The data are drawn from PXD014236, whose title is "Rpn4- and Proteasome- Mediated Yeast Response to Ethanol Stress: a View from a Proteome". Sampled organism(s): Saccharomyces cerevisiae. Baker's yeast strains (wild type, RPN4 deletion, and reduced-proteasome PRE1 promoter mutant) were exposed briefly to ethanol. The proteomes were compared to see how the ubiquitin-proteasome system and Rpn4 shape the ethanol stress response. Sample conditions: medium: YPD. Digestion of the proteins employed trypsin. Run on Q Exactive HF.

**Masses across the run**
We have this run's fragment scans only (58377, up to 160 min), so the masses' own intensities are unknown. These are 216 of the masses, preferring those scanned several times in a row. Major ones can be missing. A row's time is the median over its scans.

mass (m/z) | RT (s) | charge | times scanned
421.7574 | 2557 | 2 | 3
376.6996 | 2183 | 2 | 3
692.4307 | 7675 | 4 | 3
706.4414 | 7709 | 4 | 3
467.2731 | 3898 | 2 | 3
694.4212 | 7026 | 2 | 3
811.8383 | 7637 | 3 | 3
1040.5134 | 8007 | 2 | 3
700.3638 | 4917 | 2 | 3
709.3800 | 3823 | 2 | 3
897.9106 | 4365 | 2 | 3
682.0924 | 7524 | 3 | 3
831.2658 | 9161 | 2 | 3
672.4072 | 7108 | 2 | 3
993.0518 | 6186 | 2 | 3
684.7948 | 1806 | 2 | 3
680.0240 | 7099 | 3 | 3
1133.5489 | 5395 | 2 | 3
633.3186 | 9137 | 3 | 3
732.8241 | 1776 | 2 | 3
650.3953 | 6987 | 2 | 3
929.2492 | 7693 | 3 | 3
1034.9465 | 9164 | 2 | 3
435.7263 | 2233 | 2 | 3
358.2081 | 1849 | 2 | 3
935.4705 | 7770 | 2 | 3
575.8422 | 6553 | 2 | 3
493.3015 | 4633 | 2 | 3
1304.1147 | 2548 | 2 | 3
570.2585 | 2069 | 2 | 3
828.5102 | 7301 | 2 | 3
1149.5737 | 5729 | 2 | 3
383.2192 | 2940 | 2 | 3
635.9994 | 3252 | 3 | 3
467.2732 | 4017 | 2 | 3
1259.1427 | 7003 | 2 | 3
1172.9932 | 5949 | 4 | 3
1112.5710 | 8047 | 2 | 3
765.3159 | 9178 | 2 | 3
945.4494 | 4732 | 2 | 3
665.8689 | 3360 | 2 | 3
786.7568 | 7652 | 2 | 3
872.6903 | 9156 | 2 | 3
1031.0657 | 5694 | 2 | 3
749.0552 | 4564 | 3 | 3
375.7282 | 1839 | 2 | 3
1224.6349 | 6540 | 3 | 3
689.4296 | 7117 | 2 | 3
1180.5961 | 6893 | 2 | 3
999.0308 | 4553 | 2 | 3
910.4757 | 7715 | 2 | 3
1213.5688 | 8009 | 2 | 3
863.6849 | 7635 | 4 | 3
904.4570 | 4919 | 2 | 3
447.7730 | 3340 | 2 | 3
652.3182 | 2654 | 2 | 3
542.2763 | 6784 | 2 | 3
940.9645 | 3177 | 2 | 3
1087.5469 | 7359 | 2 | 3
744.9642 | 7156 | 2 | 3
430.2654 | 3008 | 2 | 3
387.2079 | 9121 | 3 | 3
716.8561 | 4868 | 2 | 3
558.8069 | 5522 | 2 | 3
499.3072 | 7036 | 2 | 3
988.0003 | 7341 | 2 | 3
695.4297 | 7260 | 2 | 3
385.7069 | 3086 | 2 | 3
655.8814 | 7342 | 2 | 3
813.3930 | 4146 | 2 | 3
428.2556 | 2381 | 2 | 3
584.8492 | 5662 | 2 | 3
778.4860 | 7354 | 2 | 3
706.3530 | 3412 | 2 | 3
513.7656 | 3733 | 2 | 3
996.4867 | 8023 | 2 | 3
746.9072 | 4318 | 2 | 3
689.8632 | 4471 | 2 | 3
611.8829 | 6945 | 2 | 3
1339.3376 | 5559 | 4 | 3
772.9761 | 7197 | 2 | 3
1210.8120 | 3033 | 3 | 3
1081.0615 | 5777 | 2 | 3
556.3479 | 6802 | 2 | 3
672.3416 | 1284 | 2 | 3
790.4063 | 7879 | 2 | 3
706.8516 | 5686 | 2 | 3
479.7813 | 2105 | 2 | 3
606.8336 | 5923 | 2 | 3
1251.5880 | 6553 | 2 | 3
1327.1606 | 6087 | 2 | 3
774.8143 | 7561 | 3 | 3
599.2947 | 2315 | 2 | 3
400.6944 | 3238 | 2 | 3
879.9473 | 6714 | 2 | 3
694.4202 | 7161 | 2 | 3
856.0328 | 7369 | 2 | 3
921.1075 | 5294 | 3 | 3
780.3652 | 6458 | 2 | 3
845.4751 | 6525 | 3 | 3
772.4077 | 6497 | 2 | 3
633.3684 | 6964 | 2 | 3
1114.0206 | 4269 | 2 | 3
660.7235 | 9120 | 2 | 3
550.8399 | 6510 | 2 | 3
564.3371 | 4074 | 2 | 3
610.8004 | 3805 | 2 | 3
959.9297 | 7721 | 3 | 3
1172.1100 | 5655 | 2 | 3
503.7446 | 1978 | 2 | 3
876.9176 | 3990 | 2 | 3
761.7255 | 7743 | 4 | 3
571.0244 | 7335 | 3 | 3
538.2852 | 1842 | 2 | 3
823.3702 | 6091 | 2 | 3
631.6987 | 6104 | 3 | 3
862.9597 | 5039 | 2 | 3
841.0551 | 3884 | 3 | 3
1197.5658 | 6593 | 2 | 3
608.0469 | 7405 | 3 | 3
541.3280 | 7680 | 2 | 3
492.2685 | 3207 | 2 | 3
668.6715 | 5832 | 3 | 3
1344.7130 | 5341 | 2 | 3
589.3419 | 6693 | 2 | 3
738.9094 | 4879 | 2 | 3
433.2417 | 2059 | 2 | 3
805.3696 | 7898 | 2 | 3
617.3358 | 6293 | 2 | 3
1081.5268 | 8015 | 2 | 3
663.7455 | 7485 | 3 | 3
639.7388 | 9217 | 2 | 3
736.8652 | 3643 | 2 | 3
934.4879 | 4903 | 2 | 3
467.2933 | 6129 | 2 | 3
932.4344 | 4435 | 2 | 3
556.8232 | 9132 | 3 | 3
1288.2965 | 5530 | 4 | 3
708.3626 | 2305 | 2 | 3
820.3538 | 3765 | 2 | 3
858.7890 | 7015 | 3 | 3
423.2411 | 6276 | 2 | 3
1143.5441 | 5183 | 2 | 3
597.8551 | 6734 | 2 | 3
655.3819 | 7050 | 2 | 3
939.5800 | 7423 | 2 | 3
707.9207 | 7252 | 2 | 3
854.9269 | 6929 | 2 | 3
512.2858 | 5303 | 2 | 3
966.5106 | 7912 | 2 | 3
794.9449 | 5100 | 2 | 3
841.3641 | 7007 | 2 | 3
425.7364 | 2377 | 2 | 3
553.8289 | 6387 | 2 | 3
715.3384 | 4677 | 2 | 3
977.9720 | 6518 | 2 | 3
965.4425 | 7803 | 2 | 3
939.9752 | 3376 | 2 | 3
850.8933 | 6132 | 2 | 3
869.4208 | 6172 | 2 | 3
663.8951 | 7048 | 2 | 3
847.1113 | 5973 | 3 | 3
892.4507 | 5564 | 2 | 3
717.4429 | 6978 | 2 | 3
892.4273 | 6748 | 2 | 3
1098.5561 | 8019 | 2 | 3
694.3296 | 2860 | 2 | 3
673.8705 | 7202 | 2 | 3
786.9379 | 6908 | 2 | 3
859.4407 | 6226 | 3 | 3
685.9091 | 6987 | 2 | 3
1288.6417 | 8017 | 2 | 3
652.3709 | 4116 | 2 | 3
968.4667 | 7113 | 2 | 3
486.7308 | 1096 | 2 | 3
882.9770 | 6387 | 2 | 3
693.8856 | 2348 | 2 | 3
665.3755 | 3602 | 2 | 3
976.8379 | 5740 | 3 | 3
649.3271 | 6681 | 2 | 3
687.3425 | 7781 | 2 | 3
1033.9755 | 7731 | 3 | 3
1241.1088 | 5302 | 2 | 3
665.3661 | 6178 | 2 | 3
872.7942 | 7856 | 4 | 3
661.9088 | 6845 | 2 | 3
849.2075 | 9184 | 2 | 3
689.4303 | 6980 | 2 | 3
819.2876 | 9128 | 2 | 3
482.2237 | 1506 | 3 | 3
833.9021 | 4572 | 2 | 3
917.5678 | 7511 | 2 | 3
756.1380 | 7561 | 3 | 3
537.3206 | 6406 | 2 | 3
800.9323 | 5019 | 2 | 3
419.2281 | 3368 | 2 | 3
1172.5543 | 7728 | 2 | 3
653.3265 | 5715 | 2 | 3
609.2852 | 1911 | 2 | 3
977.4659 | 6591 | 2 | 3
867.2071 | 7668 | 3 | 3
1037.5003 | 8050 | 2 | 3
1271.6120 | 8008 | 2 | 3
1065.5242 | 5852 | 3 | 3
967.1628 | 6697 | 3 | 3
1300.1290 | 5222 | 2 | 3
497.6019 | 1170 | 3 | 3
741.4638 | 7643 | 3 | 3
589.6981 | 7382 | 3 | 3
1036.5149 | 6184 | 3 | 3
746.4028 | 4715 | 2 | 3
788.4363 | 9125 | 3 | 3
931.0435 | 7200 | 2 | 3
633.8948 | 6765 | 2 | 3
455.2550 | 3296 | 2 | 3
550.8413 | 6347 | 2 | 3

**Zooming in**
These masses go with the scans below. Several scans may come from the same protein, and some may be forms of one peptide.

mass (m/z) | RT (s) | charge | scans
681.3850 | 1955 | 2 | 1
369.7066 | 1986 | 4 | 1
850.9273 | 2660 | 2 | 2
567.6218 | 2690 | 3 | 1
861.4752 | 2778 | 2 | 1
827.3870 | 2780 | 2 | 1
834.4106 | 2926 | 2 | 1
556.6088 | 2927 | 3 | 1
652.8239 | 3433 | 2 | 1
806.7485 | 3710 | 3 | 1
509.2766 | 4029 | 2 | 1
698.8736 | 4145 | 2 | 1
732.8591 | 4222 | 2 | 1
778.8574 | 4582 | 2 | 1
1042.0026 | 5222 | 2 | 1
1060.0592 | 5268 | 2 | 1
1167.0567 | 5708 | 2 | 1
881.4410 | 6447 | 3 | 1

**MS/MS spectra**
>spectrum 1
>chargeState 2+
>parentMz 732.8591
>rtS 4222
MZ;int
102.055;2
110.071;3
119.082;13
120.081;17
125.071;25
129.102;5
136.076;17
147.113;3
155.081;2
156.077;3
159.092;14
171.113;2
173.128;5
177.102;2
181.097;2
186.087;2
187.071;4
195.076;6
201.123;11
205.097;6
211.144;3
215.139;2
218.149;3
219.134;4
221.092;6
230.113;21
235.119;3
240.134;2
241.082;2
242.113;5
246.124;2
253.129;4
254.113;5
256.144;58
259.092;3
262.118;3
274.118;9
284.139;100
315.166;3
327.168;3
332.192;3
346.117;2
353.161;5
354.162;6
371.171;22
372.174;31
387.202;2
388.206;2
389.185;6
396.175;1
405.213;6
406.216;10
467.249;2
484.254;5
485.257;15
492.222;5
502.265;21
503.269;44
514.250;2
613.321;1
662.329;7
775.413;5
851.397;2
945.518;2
Interpreted peaks: y1 +K = 147.11, y2 +A = 218.15, y3 +N = 332.19, y4 +C(+57.02) = 492.22, y6 +GL = 662.33, y7 +L = 775.41, y7^2 = 388.21, y9 +GL = 945.52, b2 +FG = 205.10, b3 +G = 262.12, y1-H2O = 129.10, y2-NH3 = 201.12, y3-NH3 = 315.17, a2 = 177.10, imm E = 102.06, imm F = 120.08
What it could be:
1. FGGEEGLLGLC(+57.02)NAK	0.90

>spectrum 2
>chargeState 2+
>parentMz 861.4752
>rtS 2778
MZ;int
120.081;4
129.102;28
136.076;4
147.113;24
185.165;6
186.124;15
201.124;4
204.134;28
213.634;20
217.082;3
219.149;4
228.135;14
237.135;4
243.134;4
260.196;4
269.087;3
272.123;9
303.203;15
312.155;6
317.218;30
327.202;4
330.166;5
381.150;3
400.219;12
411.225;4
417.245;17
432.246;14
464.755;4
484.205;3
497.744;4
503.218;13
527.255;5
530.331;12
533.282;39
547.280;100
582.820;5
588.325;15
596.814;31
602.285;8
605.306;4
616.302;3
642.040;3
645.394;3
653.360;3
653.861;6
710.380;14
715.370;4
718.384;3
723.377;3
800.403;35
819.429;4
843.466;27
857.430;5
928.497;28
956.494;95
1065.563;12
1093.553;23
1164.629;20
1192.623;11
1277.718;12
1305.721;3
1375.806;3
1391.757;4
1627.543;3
Interpreted peaks: y1 +K = 147.11, y2 +G = 204.13, y3 +V = 303.20, y4 +N = 417.25, y5 +I = 530.33, b5 = 588.33, b7 +PD = 800.40, b8 +G = 857.43, b9 +V = 956.49, b10 +H = 1093.55, b10^2 = 547.28, b11 +V = 1192.62, b11^2 = 596.81, b12^2 +I = 653.36, b13^2 +N = 710.38, y1-H2O = 129.10, y2-H2O = 186.12, y4-NH3 = 400.22, a2 = 219.15, a9 = 928.50, a10 = 1065.56, a11 = 1164.63, internal-IN = 228.14, internal-VH = 237.14, internal-DGV = 272.12, internal-VIN = 327.20, internal-PDGVHV = 605.31, imm F = 120.08
What it could be:
1. VFNARPDGVHVINVGK	0.99

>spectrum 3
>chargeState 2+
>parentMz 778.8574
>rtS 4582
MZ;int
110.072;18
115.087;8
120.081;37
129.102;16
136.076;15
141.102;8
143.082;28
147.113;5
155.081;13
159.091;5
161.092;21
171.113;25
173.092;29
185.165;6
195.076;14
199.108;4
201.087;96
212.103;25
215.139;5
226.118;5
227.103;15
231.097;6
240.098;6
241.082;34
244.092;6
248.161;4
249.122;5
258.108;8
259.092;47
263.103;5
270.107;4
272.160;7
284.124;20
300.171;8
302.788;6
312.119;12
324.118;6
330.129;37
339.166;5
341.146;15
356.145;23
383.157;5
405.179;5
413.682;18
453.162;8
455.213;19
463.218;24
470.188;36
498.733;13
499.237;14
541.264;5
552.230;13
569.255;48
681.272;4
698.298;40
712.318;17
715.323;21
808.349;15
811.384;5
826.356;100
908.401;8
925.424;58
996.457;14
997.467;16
Interpreted peaks: y2 +AA = 161.09, b2 +NP = 212.10, b3 +E = 341.15, b4 +E = 470.19, b5 +V = 569.26, b6 +E = 698.30, b7 +Q = 826.36, b8 +V = 925.42, b9 +A = 996.46, y2-H2O = 143.08, b2-NH3 = 195.08, b3-NH3 = 324.12, b4-NH3 = 453.16, b5-NH3 = 552.23, b6-NH3 = 681.27, b7-H2O = 808.35, b8-NH3 = 908.40, a5 = 541.26, internal-AEE-H2O = 312.12, internal-AEE = 330.13, internal-PEE = 356.15, internal-PEEV = 455.21, internal-PEEVEQ = 712.32, b9 M+1 = 997.47
What it could be:
1. NPEEVEQVAEEAAAA	0.99

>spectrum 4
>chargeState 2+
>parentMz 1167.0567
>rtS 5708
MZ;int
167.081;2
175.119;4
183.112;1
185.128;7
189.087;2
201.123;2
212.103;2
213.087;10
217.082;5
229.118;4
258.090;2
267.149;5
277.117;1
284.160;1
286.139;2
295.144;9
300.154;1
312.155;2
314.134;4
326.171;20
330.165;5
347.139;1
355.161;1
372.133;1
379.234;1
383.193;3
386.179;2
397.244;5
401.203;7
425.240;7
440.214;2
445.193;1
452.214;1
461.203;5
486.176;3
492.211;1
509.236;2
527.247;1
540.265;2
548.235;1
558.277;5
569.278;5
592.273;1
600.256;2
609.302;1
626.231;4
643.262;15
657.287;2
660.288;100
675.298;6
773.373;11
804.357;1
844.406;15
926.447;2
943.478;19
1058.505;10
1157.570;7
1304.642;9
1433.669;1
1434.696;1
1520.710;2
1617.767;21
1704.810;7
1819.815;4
Interpreted peaks: y1 +R = 175.12, y5 = 660.29, y6 +I = 773.37, y7 +A = 844.41, y8 +V = 943.48, y9 +D = 1058.51, y10 +V = 1157.57, y11 +F = 1304.64, y13 +SE = 1520.71, y14 +P = 1617.77, y15 +S = 1704.81, y16 +D = 1819.82, b2 +AL = 185.13, b4 +TD = 401.20, y3-NH3 = 386.18, y5-NH3 = 643.26, y8-NH3 = 926.45, b4-H2O = 383.19, internal-TD-CO = 189.09, internal-DL-CO = 201.12, internal-TD = 217.08, internal-DL = 229.12, internal-PC(+57.02) = 258.09, internal-EF = 277.12, internal-DVA = 286.14, internal-LTD-H2O = 312.16, internal-PSE = 314.13, internal-LTD = 330.17, internal-PC(+57.02)N = 372.13, internal-TDLD = 445.19, internal-PSEF = 461.20, internal-PC(+57.02)NN = 486.18, internal-PSEFVD = 675.30
What it could be:
1. ALTDLDSPSEFVDVAIPC(+57.02)NNR	0.99

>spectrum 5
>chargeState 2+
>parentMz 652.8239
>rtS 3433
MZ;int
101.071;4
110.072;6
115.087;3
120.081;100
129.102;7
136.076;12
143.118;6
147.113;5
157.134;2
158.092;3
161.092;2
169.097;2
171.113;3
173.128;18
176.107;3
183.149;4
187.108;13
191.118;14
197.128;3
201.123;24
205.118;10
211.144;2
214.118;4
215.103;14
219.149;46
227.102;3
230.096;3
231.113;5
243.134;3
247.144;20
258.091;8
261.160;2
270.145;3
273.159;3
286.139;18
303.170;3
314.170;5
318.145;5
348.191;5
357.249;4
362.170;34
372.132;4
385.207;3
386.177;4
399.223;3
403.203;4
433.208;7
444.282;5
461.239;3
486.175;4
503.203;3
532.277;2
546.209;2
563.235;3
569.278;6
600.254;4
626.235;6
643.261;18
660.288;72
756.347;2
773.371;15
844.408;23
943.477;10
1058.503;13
Against scan 4, the neutral mass is about 1028.47 Da lighter. The peaks in common include scan 4's y5, y6, y7, y8 and y9.
Interpreted peaks: y3 +NNR = 403.20, y4 +C(+57.02) = 563.24, y5 +P = 660.29, y6 +I = 773.37, y7 +A = 844.41, y8 +V = 943.48, y9 +D = 1058.50, b2 +FV = 247.14, b3 +D = 362.17, b4 +V = 461.24, b5 +A = 532.28, y1-NH3 = 158.09, y3-NH3 = 386.18, y4-NH3 = 546.21, y5-NH3 = 643.26, y6-NH3 = 756.35, a2 = 219.15, internal-VA-CO = 143.12, internal-VA = 171.11, internal-IP-CO = 183.15, internal-VD-CO = 187.11, internal-IP = 211.14, internal-VD = 215.10, internal-PC(+57.02)-CO = 230.10, internal-PC(+57.02) = 258.09, internal-DVA = 286.14, internal-VDV = 314.17, internal-PC(+57.02)N = 372.13, internal-VDVA = 385.21, internal-DVAI = 399.22, internal-PC(+57.02)NN = 486.18, imm F = 120.08
What it could be:
1. FVDVAIPC(+57.02)NNR	0.99

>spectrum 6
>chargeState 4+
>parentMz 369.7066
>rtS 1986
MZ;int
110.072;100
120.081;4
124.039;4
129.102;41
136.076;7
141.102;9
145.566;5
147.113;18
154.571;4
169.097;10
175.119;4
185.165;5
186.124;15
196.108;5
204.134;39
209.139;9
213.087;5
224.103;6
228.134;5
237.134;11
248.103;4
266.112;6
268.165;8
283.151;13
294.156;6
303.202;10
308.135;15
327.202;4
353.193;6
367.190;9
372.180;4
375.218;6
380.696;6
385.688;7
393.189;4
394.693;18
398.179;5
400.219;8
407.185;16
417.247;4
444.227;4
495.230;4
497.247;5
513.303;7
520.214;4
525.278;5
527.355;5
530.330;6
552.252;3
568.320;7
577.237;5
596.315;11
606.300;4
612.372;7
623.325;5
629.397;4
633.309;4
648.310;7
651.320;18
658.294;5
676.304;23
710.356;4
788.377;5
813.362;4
Compared with scan 2, this peptide measures about 246.14 Da lighter. Shared peaks include that scan's y1, y2, y3, y4 and y5. Moved by the same mass: that scan's b9 to 710.36 (b7 here).
Interpreted peaks: y1 +K = 147.11, y2 +G = 204.13, y3 +V = 303.20, y4 +N = 417.25, y5 +I = 530.33, y6 +V = 629.40, b7 = 710.36, y1-H2O = 129.10, y2-H2O = 186.12, y4-NH3 = 400.22, y5-NH3 = 513.30, y6-NH3 = 612.37, y7-NH3^2 = 375.22, internal-GVH = 294.16, internal-VIN = 327.20, imm H = 110.07
What it could be:
1. NARPDGVHVINVGK	0.99

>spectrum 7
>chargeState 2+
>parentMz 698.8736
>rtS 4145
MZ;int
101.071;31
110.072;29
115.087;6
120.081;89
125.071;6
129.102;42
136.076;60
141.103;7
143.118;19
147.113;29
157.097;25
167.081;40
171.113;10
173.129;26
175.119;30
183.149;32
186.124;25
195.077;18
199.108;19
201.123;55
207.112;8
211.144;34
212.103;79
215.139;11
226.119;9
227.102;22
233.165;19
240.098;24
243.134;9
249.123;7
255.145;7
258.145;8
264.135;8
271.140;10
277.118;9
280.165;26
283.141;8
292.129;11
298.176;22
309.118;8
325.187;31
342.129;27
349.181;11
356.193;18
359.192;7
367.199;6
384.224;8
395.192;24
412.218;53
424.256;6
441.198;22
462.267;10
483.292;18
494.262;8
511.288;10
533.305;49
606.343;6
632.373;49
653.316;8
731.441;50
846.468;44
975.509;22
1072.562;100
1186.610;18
Interpreted peaks: y1 +R = 175.12, y3 +SS = 349.18, y4 +I = 462.27, y5 +A = 533.31, y6 +V = 632.37, y7 +V = 731.44, y8 +D = 846.47, y9 +E = 975.51, y10 +P = 1072.56, y11 +N = 1186.61, b2 +IP = 211.14, b3 +N = 325.19, a2 = 183.15, internal-PED = 342.13, internal-AISS = 359.19, internal-PEDV = 441.20
What it could be:
1. IPNPEDVVAISSR	0.99

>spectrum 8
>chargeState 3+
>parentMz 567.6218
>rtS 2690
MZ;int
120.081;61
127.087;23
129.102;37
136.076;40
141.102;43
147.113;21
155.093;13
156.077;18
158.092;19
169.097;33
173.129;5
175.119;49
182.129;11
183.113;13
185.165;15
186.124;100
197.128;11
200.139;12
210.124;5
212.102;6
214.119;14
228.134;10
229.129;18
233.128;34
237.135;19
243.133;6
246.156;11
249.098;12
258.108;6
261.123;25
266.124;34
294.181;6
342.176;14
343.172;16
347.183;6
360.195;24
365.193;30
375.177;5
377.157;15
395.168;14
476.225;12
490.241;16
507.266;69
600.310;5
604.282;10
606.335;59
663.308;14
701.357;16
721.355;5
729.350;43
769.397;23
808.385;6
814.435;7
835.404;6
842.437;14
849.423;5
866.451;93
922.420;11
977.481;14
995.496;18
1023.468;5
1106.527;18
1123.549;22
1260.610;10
Interpreted peaks: y1 +R = 175.12, y2 +A = 246.16, y3 +N = 360.20, y4 +F = 507.27, y5 +V = 606.34, y6 +Y = 769.40, y7 +P = 866.45, y8 +E = 995.50, y9 +Q = 1123.55, y10 +H = 1260.61, b2 +NV = 214.12, b3 +Q = 342.18, b7 = 835.40, y1-NH3 = 158.09, y2-NH3 = 229.13, y3-NH3 = 343.17, y4-NH3 = 490.24, y7-NH3 = 849.42, y8-H2O = 977.48, y9-NH3 = 1106.53, a2 = 186.12, internal-VQ-CO = 200.14, internal-VQ = 228.13, internal-PY-CO = 233.13, internal-VH = 237.14, internal-QE = 258.11, internal-PY = 261.12, internal-HQ = 266.12, internal-QVH = 365.19, internal-HQE-H2O = 377.16, internal-HQE = 395.17, imm F = 120.08, imm Y = 136.08
What it could be:
1. NVQVHQEPYVFNAR	0.99

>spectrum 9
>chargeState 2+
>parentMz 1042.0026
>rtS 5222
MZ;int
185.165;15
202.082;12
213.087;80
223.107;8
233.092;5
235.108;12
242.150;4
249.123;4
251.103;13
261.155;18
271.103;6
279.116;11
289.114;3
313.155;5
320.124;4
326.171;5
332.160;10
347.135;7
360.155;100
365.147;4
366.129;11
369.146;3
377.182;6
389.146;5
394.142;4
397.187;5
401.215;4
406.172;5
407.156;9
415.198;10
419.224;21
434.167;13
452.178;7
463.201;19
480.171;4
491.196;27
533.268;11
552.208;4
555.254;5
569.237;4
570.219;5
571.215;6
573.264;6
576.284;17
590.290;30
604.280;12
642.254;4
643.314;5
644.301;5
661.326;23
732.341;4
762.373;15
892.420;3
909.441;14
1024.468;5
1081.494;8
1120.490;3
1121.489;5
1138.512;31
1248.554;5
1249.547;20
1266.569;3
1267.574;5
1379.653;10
Interpreted peaks: nothing assigned
What it could be: not identified

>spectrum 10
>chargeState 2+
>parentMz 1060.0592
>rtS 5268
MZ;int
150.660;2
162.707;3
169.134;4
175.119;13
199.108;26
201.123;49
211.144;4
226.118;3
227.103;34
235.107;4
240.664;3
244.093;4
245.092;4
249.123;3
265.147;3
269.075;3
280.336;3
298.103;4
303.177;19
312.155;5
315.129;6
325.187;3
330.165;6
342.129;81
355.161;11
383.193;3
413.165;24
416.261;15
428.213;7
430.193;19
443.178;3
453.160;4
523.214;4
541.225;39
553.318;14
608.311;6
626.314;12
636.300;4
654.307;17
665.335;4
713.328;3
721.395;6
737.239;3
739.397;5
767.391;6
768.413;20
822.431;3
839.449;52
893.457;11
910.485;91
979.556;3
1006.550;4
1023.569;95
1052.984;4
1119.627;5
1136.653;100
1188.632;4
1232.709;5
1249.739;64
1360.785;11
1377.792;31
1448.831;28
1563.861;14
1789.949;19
Interpreted peaks: y1 +R = 175.12, y3 +GA = 303.18, y4 +L = 416.26, y5 +H = 553.32, y7 +NT = 768.41, y8 +A = 839.45, y9 +A = 910.49, y10 +L = 1023.57, y11 +L = 1136.65, y12 +L = 1249.74, y13 +Q = 1377.79, y14 +A = 1448.83, y15 +D = 1563.86, y17 +PE = 1789.95, b3 +DLT = 330.17, y9-NH3 = 893.46, y10-NH3 = 1006.55, y11-NH3 = 1119.63, y12-NH3 = 1232.71, b3-H2O = 312.16, a2 = 201.12, internal-TP = 199.11, internal-PE = 227.10, internal-DAQ = 315.13, internal-PED = 342.13, internal-PEDA = 413.17, internal-DAQL = 428.21, internal-TPED = 443.18, internal-PEDAQ = 541.23, internal-PEDAQL = 654.31
What it could be:
1. DLTPEDAQLLLAANTHLGAR	0.99

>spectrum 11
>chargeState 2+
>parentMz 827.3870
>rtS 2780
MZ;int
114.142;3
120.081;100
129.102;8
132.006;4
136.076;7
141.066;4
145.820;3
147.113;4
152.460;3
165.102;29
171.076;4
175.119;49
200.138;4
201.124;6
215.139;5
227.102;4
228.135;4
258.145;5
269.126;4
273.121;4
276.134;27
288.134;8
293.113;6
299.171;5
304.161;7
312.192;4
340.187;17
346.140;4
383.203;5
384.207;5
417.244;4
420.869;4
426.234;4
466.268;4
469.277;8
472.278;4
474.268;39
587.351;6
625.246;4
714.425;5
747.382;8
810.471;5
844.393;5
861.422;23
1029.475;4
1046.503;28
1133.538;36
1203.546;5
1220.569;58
Interpreted peaks: y1 +R = 175.12, y2 +E = 304.16, y3 +I = 417.24, y4 +G = 474.27, y5 +I = 587.35, y6 +C(+57.02) = 747.38, y7 +N = 861.42, y9 +GQ = 1046.50, y10 +S = 1133.54, y11 +S = 1220.57, y7-NH3 = 844.39, y9-NH3 = 1029.48, y11-NH3 = 1203.55, b2-H2O = 141.07, b3-H2O = 288.13, internal-SGQ = 273.12, internal-FQ = 276.13, imm F = 120.08
What it could be:
1. GTFQSSGQNC(+57.02)IGIER	0.99

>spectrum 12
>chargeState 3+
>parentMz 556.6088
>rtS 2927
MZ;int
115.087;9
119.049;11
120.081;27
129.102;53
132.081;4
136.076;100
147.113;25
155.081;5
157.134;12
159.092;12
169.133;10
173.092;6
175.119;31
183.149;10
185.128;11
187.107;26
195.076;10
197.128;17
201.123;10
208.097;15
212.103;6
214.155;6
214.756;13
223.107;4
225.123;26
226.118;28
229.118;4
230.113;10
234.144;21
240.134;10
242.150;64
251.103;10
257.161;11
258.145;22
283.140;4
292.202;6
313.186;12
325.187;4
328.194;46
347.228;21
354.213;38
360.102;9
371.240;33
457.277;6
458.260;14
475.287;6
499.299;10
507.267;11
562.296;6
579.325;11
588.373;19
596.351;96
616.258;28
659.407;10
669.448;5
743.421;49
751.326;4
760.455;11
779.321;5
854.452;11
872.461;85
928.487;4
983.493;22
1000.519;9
Interpreted peaks: y1 +K = 147.11, y2 +S = 234.14, y3 +L = 347.23, y4 +Q = 475.29, y5 +L = 588.37, y6 +A = 659.41, y7 +T = 760.46, b2 +KQ = 257.16, b5 +DED = 616.26, b6 +Y = 779.32, y1-H2O = 129.10, y4-H2O = 457.28, y4-NH3 = 458.26, b2-NH3 = 240.13, b2-H2O^2 = 120.08, a6 = 751.33, internal-ALQ = 313.19, internal-DED = 360.10, imm Y = 136.08
What it could be:
1. KQDEDYETALQLSK	0.99

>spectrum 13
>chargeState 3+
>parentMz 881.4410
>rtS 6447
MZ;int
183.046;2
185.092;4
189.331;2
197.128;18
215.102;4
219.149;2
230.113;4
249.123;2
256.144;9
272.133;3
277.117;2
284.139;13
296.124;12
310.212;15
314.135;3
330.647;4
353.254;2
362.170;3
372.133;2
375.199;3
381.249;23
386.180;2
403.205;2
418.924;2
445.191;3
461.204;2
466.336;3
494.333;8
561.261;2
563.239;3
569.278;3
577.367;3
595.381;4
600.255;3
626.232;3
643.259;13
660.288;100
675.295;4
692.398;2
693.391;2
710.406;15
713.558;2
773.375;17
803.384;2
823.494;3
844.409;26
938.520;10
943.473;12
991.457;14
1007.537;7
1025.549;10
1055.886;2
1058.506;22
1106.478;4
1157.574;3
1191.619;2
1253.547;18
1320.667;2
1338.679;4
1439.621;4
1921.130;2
Compared with scan 4, this peptide measures about 309.20 Da heavier. The peaks in common include scan 4's y5, y6, y7, y8, y9 and y10. Moved by the same mass: that scan's b2 to 494.33 (b5 here), b4 to 710.41 (b7 here).
Interpreted peaks: y3 +NNR = 403.21, y4 +C(+57.02) = 563.24, y5 +P = 660.29, y5^2 = 330.65, y6 +I = 773.38, y7 +A = 844.41, y8 +V = 943.47, y9 +D = 1058.51, y10 +V = 1157.57, b2 +PV = 197.13, b3 +I = 310.21, b4 +A = 381.25, b5 +L = 494.33, b6 +T = 595.38, b7 +D = 710.41, b8 +L = 823.49, b9 +D = 938.52, b10 +S = 1025.55, b13 +PSE = 1338.68, y2-NH3 = 272.13, y3-NH3 = 386.18, y5-NH3 = 643.26, b6-H2O = 577.37, b7-H2O = 692.40, b10-H2O = 1007.54, b12-H2O = 1191.62, b13-H2O = 1320.67, a4 = 353.25, a5 = 466.34, internal-SP = 185.09, internal-VD = 215.10, internal-EF-CO = 249.12, internal-EF = 277.12, internal-PSE-H2O = 296.12, internal-PSE = 314.14, internal-FVD = 362.17, internal-PC(+57.02)N = 372.13, internal-TDLD = 445.19, internal-PSEF = 461.20, internal-PSEFVD = 675.30
What it could be:
1. PVIALTDLDSPSEFVDVAIPC(+57.02)NNR	0.99

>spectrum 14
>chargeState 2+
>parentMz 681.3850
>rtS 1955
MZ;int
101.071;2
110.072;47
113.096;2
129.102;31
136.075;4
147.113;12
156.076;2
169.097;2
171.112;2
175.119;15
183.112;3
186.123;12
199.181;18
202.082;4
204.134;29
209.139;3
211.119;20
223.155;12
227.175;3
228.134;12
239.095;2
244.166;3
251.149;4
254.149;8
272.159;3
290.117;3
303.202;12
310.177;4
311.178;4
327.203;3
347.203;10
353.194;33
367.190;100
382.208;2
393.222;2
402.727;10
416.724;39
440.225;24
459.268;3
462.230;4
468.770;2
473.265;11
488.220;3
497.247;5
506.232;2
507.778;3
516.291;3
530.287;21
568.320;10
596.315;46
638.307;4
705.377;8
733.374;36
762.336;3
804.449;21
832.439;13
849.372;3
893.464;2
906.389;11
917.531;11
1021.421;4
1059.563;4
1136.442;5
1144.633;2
Against scan 6, this peptide measures about 114.04 Da lighter. Shared peaks include that scan's y1, y2 and y3. Moved by the same mass: scan 6's b7 to 596.32 (b6 here).
Interpreted peaks: y1 +K = 147.11, y2 +G = 204.13, y3 +V = 303.20, b4 = 440.23, b5 +G = 497.25, b6 +V = 596.32, b7 +H = 733.37, b7^2 = 367.19, b8 +V = 832.44, b8^2 = 416.72, b9^2 +I = 473.27, b10 +N = 1059.56, b10^2 = 530.29, y1-H2O = 129.10, y2-H2O = 186.12, b2-NH3 = 211.12, a6 = 568.32, a7 = 705.38, a8 = 804.45, internal-IN = 228.13, internal-VIN = 327.20, internal-GVHV = 393.22, internal-PDGVH = 506.23, imm H = 110.07
What it could be:
1. ARPDGVHVINVGK	0.99

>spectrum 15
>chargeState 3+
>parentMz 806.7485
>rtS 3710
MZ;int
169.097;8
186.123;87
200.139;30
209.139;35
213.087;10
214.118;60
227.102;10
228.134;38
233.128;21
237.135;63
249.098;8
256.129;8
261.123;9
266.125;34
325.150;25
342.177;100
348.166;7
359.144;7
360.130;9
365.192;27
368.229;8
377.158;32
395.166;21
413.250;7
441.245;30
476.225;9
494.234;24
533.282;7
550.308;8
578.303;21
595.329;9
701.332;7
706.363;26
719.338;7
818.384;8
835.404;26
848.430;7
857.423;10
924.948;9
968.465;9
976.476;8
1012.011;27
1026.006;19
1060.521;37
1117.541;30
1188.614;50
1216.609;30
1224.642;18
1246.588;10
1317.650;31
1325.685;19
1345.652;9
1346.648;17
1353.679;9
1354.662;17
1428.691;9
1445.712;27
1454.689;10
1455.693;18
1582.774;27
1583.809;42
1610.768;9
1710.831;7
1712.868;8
Compared with scan 8, this peptide measures about 717.38 Da heavier. Shared peaks include that scan's b2, b3 and b7. Shifted by that mass: scan 8's y4 to 1224.64 (y11 here), y8 to 1712.87 (y15 here).
Interpreted peaks: y3 +HVI = 368.23, y11 = 1224.64, y15 = 1712.87, b2 +NV = 214.12, b3 +Q = 342.18, b4 +V = 441.25, b5 +H = 578.30, b6 +Q = 706.36, b7 +E = 835.40, b12 = 1455.69, b17^2 = 976.48, b18^2 +V = 1026.01, y15-NH3^2 = 848.43, b3-NH3 = 325.15, b7-NH3 = 818.38, b12-H2O^2 = 719.34, a2 = 186.12, a4 = 413.25, a5 = 550.31, internal-QVH = 365.19, internal-HQE-H2O = 377.16, internal-HQE = 395.17, internal-VHQE = 494.23
What it could be:
1. NVQVHQEPYVFNARPDGVHVI	0.99

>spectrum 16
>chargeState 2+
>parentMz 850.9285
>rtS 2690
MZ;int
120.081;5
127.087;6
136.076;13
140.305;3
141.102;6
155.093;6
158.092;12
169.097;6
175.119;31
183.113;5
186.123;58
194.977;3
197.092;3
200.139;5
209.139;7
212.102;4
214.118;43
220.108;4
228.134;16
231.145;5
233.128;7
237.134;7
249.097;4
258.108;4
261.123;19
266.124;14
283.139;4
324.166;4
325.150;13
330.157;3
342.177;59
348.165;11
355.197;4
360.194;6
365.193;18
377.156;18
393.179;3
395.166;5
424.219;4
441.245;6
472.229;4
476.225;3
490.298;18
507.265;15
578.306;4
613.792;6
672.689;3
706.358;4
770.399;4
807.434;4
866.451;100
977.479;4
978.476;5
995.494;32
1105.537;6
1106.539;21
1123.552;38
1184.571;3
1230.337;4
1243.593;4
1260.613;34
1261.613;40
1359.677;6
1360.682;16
The same neutral mass as scan 8, in a different charge state and at about the same time. Shared peaks include scan 8's b2, b3, y1, y4, y7, y8, y9 and y10.
Interpreted peaks: y1 +R = 175.12, y4 +FNA = 507.27, y7 +PYV = 866.45, y8 +E = 995.49, y9 +Q = 1123.55, y10 +H = 1260.61, y11 +V = 1359.68, b2 +NV = 214.12, b3 +Q = 342.18, b4 +V = 441.25, b5 +H = 578.31, b6 +Q = 706.36, y1-NH3 = 158.09, y8-H2O = 977.48, y8-NH3 = 978.48, y9-H2O = 1105.54, y10-NH3 = 1243.59, b2-NH3 = 197.09, b3-H2O = 324.17, b3-NH3 = 325.15, b4-NH3 = 424.22, a2 = 186.12, internal-VQ-CO = 200.14, internal-VH-CO = 209.14, internal-VQ = 228.13, internal-PY-CO = 233.13, internal-VH = 237.13, internal-QE = 258.11, internal-PY = 261.12, internal-HQ = 266.12, internal-PYV = 360.19, internal-QVH = 365.19, internal-HQE-H2O = 377.16, internal-HQE = 395.17, imm F = 120.08, imm Y = 136.08, y10 M+1 = 1261.61
What it could be:
1. NVQVHQEPYVFNAR	0.99

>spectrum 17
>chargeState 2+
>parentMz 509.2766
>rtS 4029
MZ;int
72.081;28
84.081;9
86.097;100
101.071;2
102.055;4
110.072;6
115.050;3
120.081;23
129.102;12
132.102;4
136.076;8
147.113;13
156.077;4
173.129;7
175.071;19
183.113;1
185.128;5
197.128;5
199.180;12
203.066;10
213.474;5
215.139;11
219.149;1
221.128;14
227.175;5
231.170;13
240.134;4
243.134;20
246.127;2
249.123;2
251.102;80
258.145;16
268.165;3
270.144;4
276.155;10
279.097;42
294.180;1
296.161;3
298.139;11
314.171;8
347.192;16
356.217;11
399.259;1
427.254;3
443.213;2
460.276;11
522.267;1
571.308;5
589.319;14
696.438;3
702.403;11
Interpreted peaks: y1 +K = 147.11, y2 +E = 276.16, y3 +A = 347.19, y4 +L = 460.28, y5 +E = 589.32, y6 +I = 702.40, b2 +DS = 203.07, y1-H2O = 129.10, y2-H2O = 258.15, y5-H2O = 571.31, b3-H2O = 298.14, a2 = 175.07, internal-ELA-H2O = 296.16, internal-ELA = 314.17, internal-LIE = 356.22, internal-IELA = 427.25, internal-ELAE = 443.21, imm K-NH3 = 84.08, imm L/I = 86.10, imm E = 102.06
What it could be:
1. DSLIELAEK	0.99

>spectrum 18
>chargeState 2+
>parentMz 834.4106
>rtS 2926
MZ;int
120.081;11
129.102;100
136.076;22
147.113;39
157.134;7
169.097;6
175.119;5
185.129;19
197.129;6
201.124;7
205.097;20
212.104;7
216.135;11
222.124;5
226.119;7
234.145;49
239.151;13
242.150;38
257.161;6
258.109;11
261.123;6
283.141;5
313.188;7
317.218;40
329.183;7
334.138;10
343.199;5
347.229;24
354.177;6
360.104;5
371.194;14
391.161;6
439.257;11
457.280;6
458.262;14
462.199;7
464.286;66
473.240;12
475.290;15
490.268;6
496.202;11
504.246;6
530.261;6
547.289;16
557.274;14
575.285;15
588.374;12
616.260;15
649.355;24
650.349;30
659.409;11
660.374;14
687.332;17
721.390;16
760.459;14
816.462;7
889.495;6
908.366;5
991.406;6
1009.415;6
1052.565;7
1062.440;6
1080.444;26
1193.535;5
The same neutral mass as scan 12, at another charge and at about the same time. The peaks in common include scan 12's b5, y1, y2, y3, y4, y5, y6 and y7.
Interpreted peaks: y1 +K = 147.11, y2 +S = 234.15, y3 +L = 347.23, y4 +Q = 475.29, y5 +L = 588.37, y6 +A = 659.41, y7 +T = 760.46, y8 +E = 889.50, y9 +Y = 1052.57, b2 +KQ = 257.16, b5 +DED = 616.26, b7 +YE = 908.37, b8 +T = 1009.42, b9 +A = 1080.44, b10 +L = 1193.54, y1-H2O = 129.10, y2-H2O = 216.14, y4-H2O = 457.28, y4-NH3 = 458.26, b2-H2O = 239.15, b3-H2O = 354.18, b8-H2O = 991.41, b8-H2O^2 = 496.20, b9-H2O = 1062.44, internal-ALQ = 313.19, internal-QLS = 329.18, internal-DED = 360.10, imm Y = 136.08
What it could be:
1. KQDEDYETALQLSK	0.99

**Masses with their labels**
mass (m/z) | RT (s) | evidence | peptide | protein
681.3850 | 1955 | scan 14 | ARPDGVHVINVGK | RPS0B (or a close relative)
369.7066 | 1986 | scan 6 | NARPDGVHVINVGK | RPS0B (or a close relative)
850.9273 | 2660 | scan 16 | NVQVHQEPYVFNAR | RPS0B (or a close relative)
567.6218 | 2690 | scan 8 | NVQVHQEPYVFNAR | RPS0B (or a close relative)
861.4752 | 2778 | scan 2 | VFNARPDGVHVINVGK | RPS0B (or a close relative)
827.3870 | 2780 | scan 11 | GTFQSSGQNC(+57.02)IGIER | MSC7
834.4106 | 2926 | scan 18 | KQDEDYETALQLSK | ENT1
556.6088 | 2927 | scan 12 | KQDEDYETALQLSK | ENT1
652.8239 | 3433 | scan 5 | FVDVAIPC(+57.02)NNR | RPS0B (or a close relative)
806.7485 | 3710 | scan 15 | NVQVHQEPYVFNARPDGVHVI | RPS0B (or a close relative)
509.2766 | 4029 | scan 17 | DSLIELAEK | ENT1
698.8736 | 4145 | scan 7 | IPNPEDVVAISSR | RPS0B (or a close relative)
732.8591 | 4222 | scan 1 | FGGEEGLLGLC(+57.02)NAK | MSC7
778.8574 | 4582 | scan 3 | NPEEVEQVAEEAAAA | RPS0B
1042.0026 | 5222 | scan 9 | unknown | -
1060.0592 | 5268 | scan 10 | DLTPEDAQLLLAANTHLGAR | RPS0B (or a close relative)
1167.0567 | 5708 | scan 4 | ALTDLDSPSEFVDVAIPC(+57.02)NNR | RPS0B (or a close relative)
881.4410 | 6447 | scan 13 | PVIALTDLDSPSEFVDVAIPC(+57.02)NNR | RPS0B (or a close relative)

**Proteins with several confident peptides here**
- Scans 1 and 11: 2 peptides of Putative aldehyde dehydrogenase-like protein YHR039C (MSC7, P38694). These scans cover residues 380-394 and 572-585 of its 644 residues.
- Scans 2, 3, 4, 5, 6, 7, 8, 10, 13, 14, 15 and 16: 11 peptides of Small ribosomal subunit protein uS2B (RPS0B, P46654). These scans cover residues 8-52, 67-79, 142-165 and 206-220 of its 252 residues. 10 of the peptides could also come from a close relative.
- Scans 12, 17 and 18: 2 peptides of Epsin-1 (ENT1, Q12518). These scans cover residues 37-45 and 189-202 of its 454 residues.